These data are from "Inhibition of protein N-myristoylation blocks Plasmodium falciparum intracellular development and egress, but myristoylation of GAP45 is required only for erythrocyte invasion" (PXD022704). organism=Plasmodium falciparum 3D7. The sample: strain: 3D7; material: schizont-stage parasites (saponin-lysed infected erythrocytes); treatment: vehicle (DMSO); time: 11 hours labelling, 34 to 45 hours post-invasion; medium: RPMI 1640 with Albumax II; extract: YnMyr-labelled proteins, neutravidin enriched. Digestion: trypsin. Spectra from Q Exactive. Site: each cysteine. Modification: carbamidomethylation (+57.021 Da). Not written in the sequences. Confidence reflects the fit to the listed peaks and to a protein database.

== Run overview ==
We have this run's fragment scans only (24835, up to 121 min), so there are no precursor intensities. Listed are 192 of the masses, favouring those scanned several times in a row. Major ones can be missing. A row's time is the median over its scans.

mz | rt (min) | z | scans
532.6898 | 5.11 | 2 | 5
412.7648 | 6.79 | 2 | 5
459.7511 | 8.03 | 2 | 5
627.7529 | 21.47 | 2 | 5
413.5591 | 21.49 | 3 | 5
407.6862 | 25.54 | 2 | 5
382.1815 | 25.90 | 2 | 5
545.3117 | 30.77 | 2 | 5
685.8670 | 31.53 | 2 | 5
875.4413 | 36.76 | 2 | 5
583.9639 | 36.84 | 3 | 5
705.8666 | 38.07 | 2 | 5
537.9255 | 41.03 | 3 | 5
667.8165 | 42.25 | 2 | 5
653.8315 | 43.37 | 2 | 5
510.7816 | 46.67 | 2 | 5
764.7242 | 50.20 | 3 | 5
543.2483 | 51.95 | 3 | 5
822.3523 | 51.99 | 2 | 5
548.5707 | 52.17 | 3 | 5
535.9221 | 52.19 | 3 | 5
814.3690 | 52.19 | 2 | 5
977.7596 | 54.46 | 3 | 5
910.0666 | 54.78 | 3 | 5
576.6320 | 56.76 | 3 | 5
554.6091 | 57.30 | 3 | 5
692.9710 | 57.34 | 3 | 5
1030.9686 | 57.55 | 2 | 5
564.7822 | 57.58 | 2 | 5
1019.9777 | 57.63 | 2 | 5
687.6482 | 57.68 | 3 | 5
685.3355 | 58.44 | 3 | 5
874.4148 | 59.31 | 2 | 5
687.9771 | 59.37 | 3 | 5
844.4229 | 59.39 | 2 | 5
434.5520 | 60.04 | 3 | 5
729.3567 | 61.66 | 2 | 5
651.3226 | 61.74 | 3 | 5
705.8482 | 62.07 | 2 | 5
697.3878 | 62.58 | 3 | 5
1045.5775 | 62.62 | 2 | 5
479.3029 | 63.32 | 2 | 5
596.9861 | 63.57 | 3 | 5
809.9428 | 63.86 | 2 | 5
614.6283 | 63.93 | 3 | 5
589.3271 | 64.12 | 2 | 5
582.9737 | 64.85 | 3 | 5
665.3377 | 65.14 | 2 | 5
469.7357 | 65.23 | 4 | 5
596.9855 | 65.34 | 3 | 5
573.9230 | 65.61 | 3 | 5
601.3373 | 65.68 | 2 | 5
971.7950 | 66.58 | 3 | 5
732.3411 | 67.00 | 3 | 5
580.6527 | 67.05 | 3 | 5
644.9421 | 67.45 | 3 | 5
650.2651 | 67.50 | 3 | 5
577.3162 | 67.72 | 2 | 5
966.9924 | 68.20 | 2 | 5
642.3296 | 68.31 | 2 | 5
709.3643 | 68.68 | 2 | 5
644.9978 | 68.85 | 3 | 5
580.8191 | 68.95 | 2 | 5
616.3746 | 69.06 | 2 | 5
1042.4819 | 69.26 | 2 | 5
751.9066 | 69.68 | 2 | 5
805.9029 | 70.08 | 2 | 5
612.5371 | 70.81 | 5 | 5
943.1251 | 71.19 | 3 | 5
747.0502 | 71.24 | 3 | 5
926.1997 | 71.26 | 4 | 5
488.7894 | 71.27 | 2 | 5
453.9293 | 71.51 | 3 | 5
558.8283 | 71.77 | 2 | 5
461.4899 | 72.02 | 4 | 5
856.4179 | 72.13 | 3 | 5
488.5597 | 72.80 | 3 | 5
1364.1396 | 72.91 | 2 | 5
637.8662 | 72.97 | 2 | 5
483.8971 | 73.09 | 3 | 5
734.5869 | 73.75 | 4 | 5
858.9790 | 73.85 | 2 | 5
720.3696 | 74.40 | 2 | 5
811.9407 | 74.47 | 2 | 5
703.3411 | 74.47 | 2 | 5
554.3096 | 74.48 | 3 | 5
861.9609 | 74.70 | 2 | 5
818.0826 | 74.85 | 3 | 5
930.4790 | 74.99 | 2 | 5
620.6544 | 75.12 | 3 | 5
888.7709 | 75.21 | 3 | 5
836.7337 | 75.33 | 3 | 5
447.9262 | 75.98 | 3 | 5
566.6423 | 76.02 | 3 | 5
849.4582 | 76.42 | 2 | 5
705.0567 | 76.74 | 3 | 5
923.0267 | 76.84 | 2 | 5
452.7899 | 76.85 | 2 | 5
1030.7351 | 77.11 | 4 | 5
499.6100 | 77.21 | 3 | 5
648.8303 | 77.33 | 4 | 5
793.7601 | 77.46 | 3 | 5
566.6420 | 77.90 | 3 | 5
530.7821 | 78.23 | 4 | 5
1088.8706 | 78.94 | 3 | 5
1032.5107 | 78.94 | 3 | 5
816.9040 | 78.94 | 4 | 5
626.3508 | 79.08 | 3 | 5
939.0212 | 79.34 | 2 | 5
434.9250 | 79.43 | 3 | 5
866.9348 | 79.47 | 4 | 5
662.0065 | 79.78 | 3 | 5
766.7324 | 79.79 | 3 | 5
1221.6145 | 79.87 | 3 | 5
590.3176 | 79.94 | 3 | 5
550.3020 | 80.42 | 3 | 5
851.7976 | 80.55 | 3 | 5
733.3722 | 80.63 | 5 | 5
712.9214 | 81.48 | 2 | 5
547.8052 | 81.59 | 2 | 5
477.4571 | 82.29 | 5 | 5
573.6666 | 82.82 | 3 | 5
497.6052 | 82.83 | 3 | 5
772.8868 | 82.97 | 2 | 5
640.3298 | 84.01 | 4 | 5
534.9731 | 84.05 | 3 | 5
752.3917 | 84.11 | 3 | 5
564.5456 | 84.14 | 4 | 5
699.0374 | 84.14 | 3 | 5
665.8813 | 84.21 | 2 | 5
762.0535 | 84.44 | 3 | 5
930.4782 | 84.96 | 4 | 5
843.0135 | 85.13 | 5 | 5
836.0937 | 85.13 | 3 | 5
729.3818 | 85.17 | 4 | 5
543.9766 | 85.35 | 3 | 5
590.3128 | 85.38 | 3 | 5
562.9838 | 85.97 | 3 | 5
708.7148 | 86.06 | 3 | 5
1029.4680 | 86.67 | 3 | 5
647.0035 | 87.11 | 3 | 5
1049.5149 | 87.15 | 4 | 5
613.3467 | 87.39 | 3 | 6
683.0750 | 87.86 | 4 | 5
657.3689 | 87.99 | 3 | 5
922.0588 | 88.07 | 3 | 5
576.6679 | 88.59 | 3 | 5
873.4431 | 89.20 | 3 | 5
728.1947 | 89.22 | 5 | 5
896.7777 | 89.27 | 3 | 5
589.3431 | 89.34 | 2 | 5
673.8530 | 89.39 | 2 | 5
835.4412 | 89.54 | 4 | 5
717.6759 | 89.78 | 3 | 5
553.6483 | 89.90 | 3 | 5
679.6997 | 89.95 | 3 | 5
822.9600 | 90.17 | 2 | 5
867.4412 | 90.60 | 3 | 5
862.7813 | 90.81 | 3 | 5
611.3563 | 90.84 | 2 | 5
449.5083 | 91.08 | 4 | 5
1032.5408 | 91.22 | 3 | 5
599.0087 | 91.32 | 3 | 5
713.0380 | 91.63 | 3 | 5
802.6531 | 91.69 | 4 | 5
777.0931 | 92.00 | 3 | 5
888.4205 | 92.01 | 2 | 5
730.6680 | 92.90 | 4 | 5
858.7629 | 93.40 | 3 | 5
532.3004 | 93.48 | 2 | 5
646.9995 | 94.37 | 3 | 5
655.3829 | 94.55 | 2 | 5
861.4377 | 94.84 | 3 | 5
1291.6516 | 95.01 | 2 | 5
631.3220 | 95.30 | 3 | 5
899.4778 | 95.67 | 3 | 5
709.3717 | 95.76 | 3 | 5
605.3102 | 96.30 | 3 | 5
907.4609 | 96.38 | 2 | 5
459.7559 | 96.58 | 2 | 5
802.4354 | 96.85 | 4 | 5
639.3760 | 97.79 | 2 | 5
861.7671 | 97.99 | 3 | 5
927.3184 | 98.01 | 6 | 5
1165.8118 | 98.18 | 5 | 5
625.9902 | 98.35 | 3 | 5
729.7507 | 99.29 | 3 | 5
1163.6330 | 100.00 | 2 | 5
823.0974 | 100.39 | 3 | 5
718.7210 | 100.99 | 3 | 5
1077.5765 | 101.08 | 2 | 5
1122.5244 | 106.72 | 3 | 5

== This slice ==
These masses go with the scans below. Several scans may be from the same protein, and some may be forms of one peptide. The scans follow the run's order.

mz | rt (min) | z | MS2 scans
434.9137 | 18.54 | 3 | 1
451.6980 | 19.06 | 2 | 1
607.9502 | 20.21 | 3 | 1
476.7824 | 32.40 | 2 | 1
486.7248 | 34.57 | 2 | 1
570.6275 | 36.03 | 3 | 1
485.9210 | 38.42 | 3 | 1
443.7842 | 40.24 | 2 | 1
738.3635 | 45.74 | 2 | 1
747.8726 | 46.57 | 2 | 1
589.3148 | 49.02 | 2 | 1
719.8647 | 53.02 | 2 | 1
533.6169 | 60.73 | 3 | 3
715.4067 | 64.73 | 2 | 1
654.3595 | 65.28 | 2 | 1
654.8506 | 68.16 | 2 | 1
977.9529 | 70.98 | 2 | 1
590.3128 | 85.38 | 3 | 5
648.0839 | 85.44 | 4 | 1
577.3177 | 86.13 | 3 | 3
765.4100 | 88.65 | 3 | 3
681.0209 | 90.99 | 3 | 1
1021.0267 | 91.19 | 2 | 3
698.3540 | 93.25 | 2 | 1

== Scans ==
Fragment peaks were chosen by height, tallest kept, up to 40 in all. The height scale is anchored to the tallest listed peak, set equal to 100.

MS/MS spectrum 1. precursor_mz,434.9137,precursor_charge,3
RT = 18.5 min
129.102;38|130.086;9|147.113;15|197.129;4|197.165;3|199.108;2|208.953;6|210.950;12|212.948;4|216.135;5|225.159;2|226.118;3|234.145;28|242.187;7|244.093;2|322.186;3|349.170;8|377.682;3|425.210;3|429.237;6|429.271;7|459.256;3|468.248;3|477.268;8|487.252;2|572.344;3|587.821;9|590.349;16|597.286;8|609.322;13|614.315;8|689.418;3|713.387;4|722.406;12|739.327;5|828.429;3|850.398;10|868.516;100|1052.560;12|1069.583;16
Candidates, best first:
1. KLENEVLKDSK (99%)
What each peak is: y1-H2O = 129.102; y1-NH3 = 130.086; y1 = 147.113; y2-H2O = 216.135; b2-NH3 = 225.159; y2 = 234.145; b2 = 242.187; int EN = 244.093; y3 = 349.170; precursor-NH3^3 = 429.237; y4-H2O = 459.256; b4-NH3 = 468.248; y4 = 477.268; y5-H2O = 572.344; y10^2 = 587.821; y5 = 590.349; b5-NH3 = 597.286; b5 = 614.315; y6 = 689.418; b6 = 713.387; b9-NH3 = 1052.560; b9 = 1069.583

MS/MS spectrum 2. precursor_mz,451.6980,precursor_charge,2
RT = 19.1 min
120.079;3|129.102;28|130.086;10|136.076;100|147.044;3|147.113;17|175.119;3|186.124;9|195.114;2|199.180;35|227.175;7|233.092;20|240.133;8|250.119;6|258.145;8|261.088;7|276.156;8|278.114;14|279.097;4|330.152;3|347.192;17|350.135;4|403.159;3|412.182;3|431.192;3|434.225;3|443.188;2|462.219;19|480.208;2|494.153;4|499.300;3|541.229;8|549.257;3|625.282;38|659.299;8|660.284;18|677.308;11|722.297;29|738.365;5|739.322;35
Candidates, best first:
1. YNYDAEK (99%)
What each peak is: y1-H2O = 129.102; y1-NH3 = 130.086; imm Y = 136.076; y1 = 147.113; a2 = 250.119; y2-H2O = 258.145; b2-NH3 = 261.088; y2 = 276.156; b2 = 278.114; int YD = 279.097; y3 = 347.192; int YDA = 350.135; precursor-NH3^2 = 443.188; y4 = 462.219; y5 = 625.282; y6-NH3 = 722.297; y6 = 739.322

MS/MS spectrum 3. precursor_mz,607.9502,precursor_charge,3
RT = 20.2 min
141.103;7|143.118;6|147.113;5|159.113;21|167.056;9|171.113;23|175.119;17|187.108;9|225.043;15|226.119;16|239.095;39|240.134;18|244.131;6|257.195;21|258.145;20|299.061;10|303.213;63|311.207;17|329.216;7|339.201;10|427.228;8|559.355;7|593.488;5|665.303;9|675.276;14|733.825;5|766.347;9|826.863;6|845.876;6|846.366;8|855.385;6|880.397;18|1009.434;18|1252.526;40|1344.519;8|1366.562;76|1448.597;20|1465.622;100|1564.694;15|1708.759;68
Candidates, best first:
1. LGSVVNNEENTCSDKR (99%)
What each peak is: a2 = 143.118; int SV-CO = 159.113; b2 = 171.113; y1 = 175.119; int SV = 187.108; b3-H2O = 240.134; y4-H2O^2 = 244.131; b3 = 258.145; y2 = 303.213; b4-H2O = 339.201; int VVNN = 427.228; y5 = 665.303; y11-NH3^2 = 675.276; y6 = 766.347; y15-H2O^2 = 845.876; y15-NH3^2 = 846.366; y7 = 880.397; y8 = 1009.434; y10 = 1252.526; y11 = 1366.562; y12-NH3 = 1448.597; y12 = 1465.622; y13 = 1564.694; y15 = 1708.759

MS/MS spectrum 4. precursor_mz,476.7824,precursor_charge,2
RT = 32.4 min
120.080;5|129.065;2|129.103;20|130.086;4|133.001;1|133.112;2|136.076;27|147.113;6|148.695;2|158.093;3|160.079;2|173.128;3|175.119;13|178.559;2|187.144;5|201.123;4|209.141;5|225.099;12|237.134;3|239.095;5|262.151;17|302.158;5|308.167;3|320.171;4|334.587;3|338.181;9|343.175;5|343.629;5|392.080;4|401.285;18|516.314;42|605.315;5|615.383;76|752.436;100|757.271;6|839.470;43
Candidates, best first:
1. LSHVDLLR (99%)
What each peak is: y1-NH3 = 158.093; a2 = 173.128; y1 = 175.119; b2 = 201.123; int HV-CO = 209.141; int SH = 225.099; int HV = 237.134; b3-H2O = 320.171; b3 = 338.181; y3 = 401.285; y4 = 516.314; y5 = 615.383; y6 = 752.436; y7 = 839.470

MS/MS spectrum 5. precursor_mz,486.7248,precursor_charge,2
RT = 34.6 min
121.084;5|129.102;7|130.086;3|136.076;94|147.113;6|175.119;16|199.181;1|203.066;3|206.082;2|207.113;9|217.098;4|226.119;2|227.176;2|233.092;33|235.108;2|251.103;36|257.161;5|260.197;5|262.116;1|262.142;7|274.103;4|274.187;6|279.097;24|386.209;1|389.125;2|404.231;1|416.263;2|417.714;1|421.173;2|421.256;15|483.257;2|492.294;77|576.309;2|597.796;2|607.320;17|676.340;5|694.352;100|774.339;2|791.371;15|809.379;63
Candidates, best first:
1. YDSDAFVR (99%)
What each peak is: imm Y = 136.076; y1 = 175.119; int DS = 203.066; a2 = 251.103; y2-NH3 = 257.161; int SDA = 274.103; y2 = 274.187; b2 = 279.097; y3-NH3 = 404.231; int SDAF = 421.173; y3 = 421.256; y4 = 492.294; y5 = 607.320; y6-H2O = 676.340; y6 = 694.352; y7-H2O = 791.371; y7 = 809.379

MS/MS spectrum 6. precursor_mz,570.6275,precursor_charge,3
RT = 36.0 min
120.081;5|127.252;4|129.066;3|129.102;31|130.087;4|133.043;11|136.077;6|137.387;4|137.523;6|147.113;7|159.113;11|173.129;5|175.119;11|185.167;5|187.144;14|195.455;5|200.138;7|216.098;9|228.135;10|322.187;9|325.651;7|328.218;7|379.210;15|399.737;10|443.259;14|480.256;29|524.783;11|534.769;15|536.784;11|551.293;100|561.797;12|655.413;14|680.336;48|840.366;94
Candidates, best first:
1. SKNIIVSQCEATGFR (99%)
What each peak is: imm F = 120.081; imm C(cam) = 133.043; y1 = 175.119; int NI-CO = 200.138; int SQ = 216.098; int NI = 228.135; y2 = 322.187; y3 = 379.210; b4 = 443.259; y4 = 480.256; y5 = 551.293; b6 = 655.413; y6 = 680.336; y7 = 840.366

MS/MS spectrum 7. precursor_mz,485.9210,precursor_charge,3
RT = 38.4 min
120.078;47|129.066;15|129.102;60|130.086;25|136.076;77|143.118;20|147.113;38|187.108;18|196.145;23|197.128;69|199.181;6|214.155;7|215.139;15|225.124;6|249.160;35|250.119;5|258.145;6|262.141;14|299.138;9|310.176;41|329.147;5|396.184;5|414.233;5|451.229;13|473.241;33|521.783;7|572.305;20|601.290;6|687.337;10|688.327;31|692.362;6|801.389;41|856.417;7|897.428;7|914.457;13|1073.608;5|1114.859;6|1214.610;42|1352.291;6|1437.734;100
Candidates, best first:
1. QIGDKLNDVYYK (99%)
What each peak is: y1-H2O = 129.102; y1-NH3 = 130.086; imm Y = 136.076; y1 = 147.113; a2 = 214.155; b2-NH3 = 225.124; y2 = 310.176; int NDV = 329.147; int IGDK = 414.233; y3 = 473.241; y8^2 = 521.783; y4 = 572.305; y5 = 687.337; y7 = 914.457; y10 = 1214.610

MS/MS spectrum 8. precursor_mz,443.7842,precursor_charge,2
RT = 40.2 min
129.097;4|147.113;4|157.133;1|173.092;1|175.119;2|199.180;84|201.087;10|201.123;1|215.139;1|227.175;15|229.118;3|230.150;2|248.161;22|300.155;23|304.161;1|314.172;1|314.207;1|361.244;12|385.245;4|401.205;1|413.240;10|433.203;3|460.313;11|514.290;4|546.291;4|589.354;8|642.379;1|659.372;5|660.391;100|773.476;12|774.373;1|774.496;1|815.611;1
Candidates, best first:
1. LIAEVITK (99%)
What each peak is: y1 = 147.113; int AE-CO = 173.092; a2 = 199.180; int AE = 201.087; int EV-CO = 201.123; int IT = 215.139; b2 = 227.175; int EV = 229.118; y2-H2O = 230.150; y2 = 248.161; int AEV = 300.155; int IAE = 314.172; int VIT = 314.207; y3 = 361.244; int IAEV = 413.240; y4 = 460.313; y5 = 589.354; y6-H2O = 642.379; y6 = 660.391; y7 = 773.476

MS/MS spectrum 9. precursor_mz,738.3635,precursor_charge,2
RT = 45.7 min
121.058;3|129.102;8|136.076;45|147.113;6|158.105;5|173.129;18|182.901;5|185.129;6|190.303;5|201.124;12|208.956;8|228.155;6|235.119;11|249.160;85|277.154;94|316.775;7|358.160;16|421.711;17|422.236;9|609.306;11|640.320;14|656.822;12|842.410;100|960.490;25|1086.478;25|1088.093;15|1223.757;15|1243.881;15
Candidates, best first:
1. YLLEDPHADAGFK (99%)
What each peak is: y1-H2O = 129.102; imm Y = 136.076; y1 = 147.113; int PH = 235.119; a2 = 249.160; b2 = 277.154; int LED = 358.160; y8^2 = 421.711; y4 = 422.236; y12^2 = 656.822; y8 = 842.410; y10 = 1086.478

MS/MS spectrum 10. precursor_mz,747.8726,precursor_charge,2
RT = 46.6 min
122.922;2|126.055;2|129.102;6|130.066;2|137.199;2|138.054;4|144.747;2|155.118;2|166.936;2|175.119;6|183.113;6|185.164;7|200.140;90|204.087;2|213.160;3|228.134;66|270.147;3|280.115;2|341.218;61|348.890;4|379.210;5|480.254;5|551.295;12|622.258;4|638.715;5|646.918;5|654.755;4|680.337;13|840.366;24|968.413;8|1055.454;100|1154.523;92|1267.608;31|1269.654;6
Compared with scan 6, the neutral mass is about 215.13 Da lighter. Recurring here: scan 6's y1, y3, y4, y5, y6 and y7. Shifted by that mass: that scan's b4 to 228.134 (b2 here).
Candidates, best first:
1. NIIVSQCEATGFR (99%)
What each peak is: y1 = 175.119; int IV-CO = 185.164; a2 = 200.140; int IV = 213.160; b2 = 228.134; b3 = 341.218; y3 = 379.210; y4 = 480.254; y5 = 551.295; y6 = 680.337; y7 = 840.366; y8 = 968.413; y9 = 1055.454; y10 = 1154.523; y11 = 1267.608

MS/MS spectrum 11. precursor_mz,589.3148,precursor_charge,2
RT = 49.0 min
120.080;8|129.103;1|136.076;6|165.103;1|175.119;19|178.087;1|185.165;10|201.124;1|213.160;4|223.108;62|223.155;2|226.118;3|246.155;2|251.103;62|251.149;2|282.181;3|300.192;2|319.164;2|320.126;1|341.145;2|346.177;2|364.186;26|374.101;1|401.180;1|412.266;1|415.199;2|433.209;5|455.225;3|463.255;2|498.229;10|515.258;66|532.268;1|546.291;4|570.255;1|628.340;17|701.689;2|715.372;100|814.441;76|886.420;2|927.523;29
Candidates, best first:
1. SYIVSLPQDR (99%)
What each peak is: imm Y = 136.076; y1 = 175.119; int IV-CO = 185.165; int SL = 201.124; int IV = 213.160; a2 = 223.108; int PQ = 226.118; b2 = 251.103; int IVS-H2O = 282.181; int IVS = 300.192; int PQD = 341.145; b3-H2O = 346.177; b3 = 364.186; y3-NH3 = 401.180; b4 = 463.255; y4-NH3 = 498.229; y4 = 515.258; y5 = 628.340; y6 = 715.372; y7 = 814.441; y8 = 927.523

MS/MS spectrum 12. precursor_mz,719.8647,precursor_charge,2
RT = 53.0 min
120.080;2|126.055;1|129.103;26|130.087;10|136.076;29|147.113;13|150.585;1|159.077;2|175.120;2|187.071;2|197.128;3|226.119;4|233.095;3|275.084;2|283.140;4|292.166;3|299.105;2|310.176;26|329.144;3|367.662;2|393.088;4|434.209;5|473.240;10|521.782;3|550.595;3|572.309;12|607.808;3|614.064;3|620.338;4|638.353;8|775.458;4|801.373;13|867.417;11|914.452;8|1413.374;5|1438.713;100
Against scan 7, this peptide measures about 17.03 Da lighter. Shared peaks include that scan's y1, y2, y3, y4, y7 and y8^2.
Candidates, best first:
1. (-17.03)-QIGDKLNDVYYK (99%)
What each peak is: y1-H2O = 129.103; y1-NH3 = 130.087; imm Y = 136.076; y1 = 147.113; a2 = 197.128; y2-H2O = 292.166; y2 = 310.176; int NDV = 329.144; b8^2 = 434.209; y3 = 473.240; y8^2 = 521.782; y4 = 572.309; y10^2 = 607.808; b6-H2O = 620.338; b6 = 638.353; y6 = 801.373; b8 = 867.417; y7 = 914.452; precursor = 1438.713

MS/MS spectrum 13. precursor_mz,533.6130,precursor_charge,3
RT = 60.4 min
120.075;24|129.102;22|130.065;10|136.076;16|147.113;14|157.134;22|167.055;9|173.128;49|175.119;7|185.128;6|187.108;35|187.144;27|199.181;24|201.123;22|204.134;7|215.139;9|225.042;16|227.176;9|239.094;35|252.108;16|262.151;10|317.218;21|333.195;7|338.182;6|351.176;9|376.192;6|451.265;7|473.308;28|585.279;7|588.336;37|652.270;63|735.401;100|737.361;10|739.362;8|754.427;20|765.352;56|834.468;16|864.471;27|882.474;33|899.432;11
Candidates, best first:
1. HNVGEDLVFDGVGLK (99%)
What each peak is: y1-H2O = 129.102; y1 = 147.113; b2 = 252.108; y3 = 317.218; b3 = 351.176; y5 = 473.308; y6 = 588.336; b6 = 652.270; y7 = 735.401; a7 = 737.361; b7 = 765.352; y8 = 834.468

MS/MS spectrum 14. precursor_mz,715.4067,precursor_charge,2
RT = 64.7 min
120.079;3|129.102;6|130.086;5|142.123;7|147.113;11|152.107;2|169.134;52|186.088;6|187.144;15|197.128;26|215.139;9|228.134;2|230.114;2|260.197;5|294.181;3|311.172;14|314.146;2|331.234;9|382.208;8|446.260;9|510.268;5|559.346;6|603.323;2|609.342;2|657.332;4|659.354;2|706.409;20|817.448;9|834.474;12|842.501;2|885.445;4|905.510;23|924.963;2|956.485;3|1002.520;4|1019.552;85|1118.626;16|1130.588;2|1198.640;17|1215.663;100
Candidates, best first:
1. LTPVNAQFIDAIK (99%)
What each peak is: imm F = 120.079; y1-H2O = 129.102; y1-NH3 = 130.086; y1 = 147.113; int NA = 186.088; a2 = 187.144; b2-H2O = 197.128; b2 = 215.139; y2 = 260.197; b3-H2O = 294.181; int PVN = 311.172; int NAQ = 314.146; y3 = 331.234; int PVNA = 382.208; y4 = 446.260; int PVNAQ = 510.268; y5 = 559.346; int PVNAQF = 657.332; y6 = 706.409; y7-NH3 = 817.448; y7 = 834.474; y8 = 905.510; y9-NH3 = 1002.520; y9 = 1019.552; y10 = 1118.626; y11-NH3 = 1198.640; y11 = 1215.663

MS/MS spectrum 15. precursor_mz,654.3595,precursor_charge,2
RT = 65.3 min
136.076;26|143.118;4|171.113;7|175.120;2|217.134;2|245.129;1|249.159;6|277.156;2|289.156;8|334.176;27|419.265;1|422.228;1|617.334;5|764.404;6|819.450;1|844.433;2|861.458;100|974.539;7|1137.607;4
Candidates, best first:
1. AVYLPFTNNLR (99%)
What each peak is: imm Y = 136.076; a2 = 143.118; b2 = 171.113; y1 = 175.120; int PF-CO = 217.134; int PF = 245.129; int YL-CO = 249.159; int YL = 277.156; b3 = 334.176; y7-H2O^2 = 422.228; y5 = 617.334; y6 = 764.404; y7-NH3 = 844.433; y7 = 861.458; y8 = 974.539; y9 = 1137.607

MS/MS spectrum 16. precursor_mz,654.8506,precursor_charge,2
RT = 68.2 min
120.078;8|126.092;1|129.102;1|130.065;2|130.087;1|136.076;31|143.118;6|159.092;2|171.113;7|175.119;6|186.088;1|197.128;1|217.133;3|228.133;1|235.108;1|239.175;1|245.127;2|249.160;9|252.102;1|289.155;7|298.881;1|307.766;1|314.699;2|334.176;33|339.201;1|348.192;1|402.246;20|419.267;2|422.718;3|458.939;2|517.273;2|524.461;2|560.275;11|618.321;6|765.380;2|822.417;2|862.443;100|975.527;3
Compared with scan 15, the neutral mass is about 0.98 Da heavier. Recurring here: that scan's b2, b3 and y1. Moved by the same mass: scan 15's y5 to 618.321, y7 to 862.443, y8 to 975.527.
Candidates, best first:
1. AVYLPFTN(+0.98)NLR (98%)
What each peak is: imm Y = 136.076; a2 = 143.118; b2 = 171.113; y1 = 175.119; int PF-CO = 217.133; int NL = 228.133; int PF = 245.127; b3 = 334.176; y3 = 402.246; y7-H2O^2 = 422.718; y4 = 517.273; y5 = 618.321; y7 = 862.443; y8 = 975.527

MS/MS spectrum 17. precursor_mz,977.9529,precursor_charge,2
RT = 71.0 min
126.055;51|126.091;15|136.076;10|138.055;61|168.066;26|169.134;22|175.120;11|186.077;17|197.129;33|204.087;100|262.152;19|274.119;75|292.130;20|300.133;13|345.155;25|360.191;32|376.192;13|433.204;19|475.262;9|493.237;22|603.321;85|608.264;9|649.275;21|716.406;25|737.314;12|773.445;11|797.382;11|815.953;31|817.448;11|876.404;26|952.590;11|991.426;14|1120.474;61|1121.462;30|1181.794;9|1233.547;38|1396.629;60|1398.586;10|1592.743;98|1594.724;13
Candidates, best first:
1. GFSAPVYIEDNLTDEER (99%)
What each peak is: imm Y = 136.076; int PV-CO = 169.134; y1 = 175.120; int PV = 197.129; b3-H2O = 274.119; b3 = 292.130; b4-H2O = 345.155; int PVY = 360.191; y3 = 433.204; y5 = 649.275; y7 = 876.404; y8 = 991.426; y9 = 1120.474; y10 = 1233.547; y11 = 1396.629; y13 = 1592.743

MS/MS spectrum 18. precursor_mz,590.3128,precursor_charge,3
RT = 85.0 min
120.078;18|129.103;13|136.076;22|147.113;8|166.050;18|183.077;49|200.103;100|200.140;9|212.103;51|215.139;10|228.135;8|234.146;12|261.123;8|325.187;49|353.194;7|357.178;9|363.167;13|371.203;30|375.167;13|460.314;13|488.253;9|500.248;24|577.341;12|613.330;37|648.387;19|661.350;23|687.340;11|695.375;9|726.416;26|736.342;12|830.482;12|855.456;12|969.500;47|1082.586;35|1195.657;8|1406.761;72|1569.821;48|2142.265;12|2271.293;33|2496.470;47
Candidates, best first:
1. AQYPNILNEIIEHSK (99%)
What each peak is: y1-H2O = 129.103; imm Y = 136.076; y1 = 147.113; b2-NH3 = 183.077; b2 = 200.103; int NI-CO = 200.140; int PN = 212.103; int NI = 228.135; y2 = 234.146; int YP = 261.123; int PNI = 325.187; y3-H2O = 353.194; int LNE = 357.178; b3 = 363.167; y3 = 371.203; int YPN = 375.167; int YPNI = 488.253; y4 = 500.248; y5 = 613.330; b6 = 687.340; y12-NH3^2 = 695.375; y6 = 726.416; y7 = 855.456; y8 = 969.500; y9 = 1082.586; y10 = 1195.657; y12 = 1406.761; y13 = 1569.821

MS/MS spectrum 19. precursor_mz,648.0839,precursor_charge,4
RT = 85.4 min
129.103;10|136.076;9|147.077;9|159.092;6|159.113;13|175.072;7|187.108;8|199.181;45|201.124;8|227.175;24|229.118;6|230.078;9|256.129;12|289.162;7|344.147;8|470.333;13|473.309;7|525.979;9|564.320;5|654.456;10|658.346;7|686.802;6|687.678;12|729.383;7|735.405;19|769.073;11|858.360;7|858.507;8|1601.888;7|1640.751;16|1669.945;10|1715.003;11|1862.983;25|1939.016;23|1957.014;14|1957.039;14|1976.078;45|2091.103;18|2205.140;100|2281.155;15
Candidates, best first:
1. SVLDMDISKHNVGEDLVFDGVGLK picked at isotope +2 (60%)
What each peak is: y1-H2O = 129.103; y3^2 = 159.113; b2 = 187.108; y5 = 473.309; y7 = 735.405; b15 = 1640.751

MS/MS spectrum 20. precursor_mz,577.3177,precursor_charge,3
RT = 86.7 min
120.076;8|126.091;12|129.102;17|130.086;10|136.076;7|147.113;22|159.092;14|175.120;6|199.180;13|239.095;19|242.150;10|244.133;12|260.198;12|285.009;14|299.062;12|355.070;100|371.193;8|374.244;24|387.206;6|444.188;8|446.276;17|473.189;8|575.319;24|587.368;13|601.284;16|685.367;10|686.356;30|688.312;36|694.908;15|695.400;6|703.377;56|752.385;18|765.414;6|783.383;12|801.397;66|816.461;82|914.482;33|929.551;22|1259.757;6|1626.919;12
Candidates, best first:
1. LSKDDELLLQEWLK (99%)
What each peak is: y1-H2O = 129.102; y1-NH3 = 130.086; y1 = 147.113; imm W = 159.092; int LQ = 242.150; y2 = 260.198; int LQE = 371.193; int QEW = 444.188; y3 = 446.276; int DDEL = 473.189; y4 = 575.319; y5-H2O = 685.367; y5-NH3 = 686.356; b6 = 688.312; y5 = 703.377; y12^2 = 765.414; b7-H2O = 783.383; b7 = 801.397; y6 = 816.461; b8 = 914.482; y7 = 929.551

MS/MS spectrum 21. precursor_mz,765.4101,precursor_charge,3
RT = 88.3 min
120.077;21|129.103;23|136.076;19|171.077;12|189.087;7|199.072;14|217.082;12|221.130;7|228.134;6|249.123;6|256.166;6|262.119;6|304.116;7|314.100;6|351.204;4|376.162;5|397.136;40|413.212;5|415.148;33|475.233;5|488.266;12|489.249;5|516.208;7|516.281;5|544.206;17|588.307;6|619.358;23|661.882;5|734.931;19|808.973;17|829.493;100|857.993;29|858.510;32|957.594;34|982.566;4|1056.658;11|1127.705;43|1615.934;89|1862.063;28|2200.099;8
Candidates, best first:
1. ESDTFVFNNIAVKPIPSLFR (99%)
What each peak is: a2 = 189.087; b2-H2O = 199.072; b2 = 217.082; int TF-CO = 221.130; int NI = 228.134; int TF = 249.123; int FN = 262.119; a3 = 304.116; b3-H2O = 314.100; int FNN = 376.162; int NNIA = 413.212; b4-H2O = 415.148; int VFNN = 475.233; int FNNI = 489.249; y5 = 619.358; y13^2 = 734.931; y7 = 829.493; y15^2 = 857.993; y8 = 957.594; y9 = 1056.658; y10 = 1127.705; y14 = 1615.934; y16 = 1862.063

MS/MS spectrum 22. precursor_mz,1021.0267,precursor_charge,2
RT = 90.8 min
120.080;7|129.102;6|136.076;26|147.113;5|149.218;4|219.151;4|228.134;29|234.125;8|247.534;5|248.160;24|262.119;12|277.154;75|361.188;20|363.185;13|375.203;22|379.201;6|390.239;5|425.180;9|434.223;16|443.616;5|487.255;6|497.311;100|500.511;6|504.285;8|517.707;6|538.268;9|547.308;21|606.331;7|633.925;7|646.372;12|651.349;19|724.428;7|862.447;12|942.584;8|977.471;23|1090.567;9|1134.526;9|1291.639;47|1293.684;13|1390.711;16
Candidates, best first:
1. YIINFVSNLDTDVLADTK (99%)
What each peak is: imm F = 120.080; y1-H2O = 129.102; imm Y = 136.076; y1 = 147.113; int IN = 228.134; int NF-CO = 234.125; y2 = 248.160; int NF = 262.119; b2 = 277.154; int NFV = 361.188; y3 = 363.185; int INF = 375.203; b3 = 390.239; y4 = 434.223; b4-NH3 = 487.255; b4 = 504.285; y5 = 547.308; y6 = 646.372; b5 = 651.349; y8 = 862.447; y9 = 977.471; y10 = 1090.567; y12 = 1291.639; y13 = 1390.711

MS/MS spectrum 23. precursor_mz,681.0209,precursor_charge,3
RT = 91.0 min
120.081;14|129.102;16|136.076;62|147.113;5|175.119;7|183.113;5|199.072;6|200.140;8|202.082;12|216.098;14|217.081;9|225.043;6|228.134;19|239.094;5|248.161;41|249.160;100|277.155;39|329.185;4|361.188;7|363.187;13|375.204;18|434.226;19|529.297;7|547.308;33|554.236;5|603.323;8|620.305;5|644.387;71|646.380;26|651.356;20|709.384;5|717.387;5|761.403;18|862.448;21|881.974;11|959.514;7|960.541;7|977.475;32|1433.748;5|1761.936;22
The same neutral mass as scan 22, at another charge and at about the same time. Shared peaks include scan 22's y1, y2, y3, y4, y5, y6, y8 and y9.
Candidates, best first:
1. YIINFVSNLDTDVLADTK (99%)
What each peak is: imm F = 120.081; y1-H2O = 129.102; imm Y = 136.076; y1 = 147.113; int DT-H2O = 199.072; int IN-CO = 200.140; int SN = 202.082; int DT = 217.081; int IN = 228.134; y2 = 248.161; a2 = 249.160; b2 = 277.155; int NFV = 361.188; y3 = 363.187; int INF = 375.204; y4 = 434.226; y5-H2O = 529.297; y5 = 547.308; y6 = 646.380; b5 = 651.356; y7 = 761.403; y8 = 862.448; y9 = 977.475

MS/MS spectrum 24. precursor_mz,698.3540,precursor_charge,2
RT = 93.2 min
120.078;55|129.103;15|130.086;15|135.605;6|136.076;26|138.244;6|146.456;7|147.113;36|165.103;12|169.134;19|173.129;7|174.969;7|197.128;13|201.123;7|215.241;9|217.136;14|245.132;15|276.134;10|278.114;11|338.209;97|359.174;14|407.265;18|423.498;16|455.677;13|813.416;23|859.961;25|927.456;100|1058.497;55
Candidates, best first:
1. (-17.03)-QILMNYNEFLK (99%)
What each peak is: y1-H2O = 129.103; y1-NH3 = 130.086; imm Y = 136.076; y1 = 147.113; a2 = 197.128; int LM-CO = 217.136; int LM = 245.132; int NY = 278.114; b3 = 338.209; int LMN = 359.174; y3 = 407.265; y6 = 813.416; y7 = 927.456; y8 = 1058.497

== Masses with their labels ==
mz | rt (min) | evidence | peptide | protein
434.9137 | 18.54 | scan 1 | KLENEVLKDSK | M1AAP
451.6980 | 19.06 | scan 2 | YNYDAEK | M1AAP
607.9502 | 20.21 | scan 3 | LGSVVNNEENTCSDKR | M1AAP
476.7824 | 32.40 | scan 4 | LSHVDLLR | M1AAP
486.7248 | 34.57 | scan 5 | YDSDAFVR | M1AAP
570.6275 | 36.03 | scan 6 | SKNIIVSQCEATGFR | M1AAP
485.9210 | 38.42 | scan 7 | QIGDKLNDVYYK | M1AAP
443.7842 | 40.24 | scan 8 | LIAEVITK | M1AAP
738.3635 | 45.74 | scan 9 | YLLEDPHADAGFK | M1AAP
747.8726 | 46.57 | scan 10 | NIIVSQCEATGFR | M1AAP
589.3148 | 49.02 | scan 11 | SYIVSLPQDR | M1AAP
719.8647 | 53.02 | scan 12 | (-17.03)-QIGDKLNDVYYK | M1AAP
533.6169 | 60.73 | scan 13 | HNVGEDLVFDGVGLK | M1AAP
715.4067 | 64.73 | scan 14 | LTPVNAQFIDAIK | M1AAP
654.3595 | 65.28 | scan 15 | AVYLPFTNNLR | M1AAP
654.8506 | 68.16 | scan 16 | AVYLPFTN(+0.98)NLR | M1AAP
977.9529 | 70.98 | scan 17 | GFSAPVYIEDNLTDEER | M1AAP
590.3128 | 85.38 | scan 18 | AQYPNILNEIIEHSK | M1AAP
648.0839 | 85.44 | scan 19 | SVLDMDISKHNVGEDLVFDGVGLK picked at isotope +2 (uncertain) | M1AAP, if the peptide is right
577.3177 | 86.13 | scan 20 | LSKDDELLLQEWLK | M1AAP
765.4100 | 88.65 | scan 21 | ESDTFVFNNIAVKPIPSLFR | M1AAP
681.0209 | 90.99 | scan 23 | YIINFVSNLDTDVLADTK | M1AAP
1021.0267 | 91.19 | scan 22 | YIINFVSNLDTDVLADTK | M1AAP
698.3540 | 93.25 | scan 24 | (-17.03)-QILMNYNEFLK | M1AAP

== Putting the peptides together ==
- Scans 1, 2, 3, 4, 5, 6, 7, 8, 9, 10, 11, 12, 13, 14, 15, 16, 17, 18, 20, 21, 22, 23 and 24: 20 peptides of Aminopeptidase N (M1AAP, O96935). These scans cover residues 129-144, 238-252, 310-324, 541-548, 658-664, 715-751, 757-764, 775-785, 796-849, 855-866, 908-922, 952-965, 981-991, 998-1008 and 1020-1027 of its 1085 residues. Scan 19 may belong here too.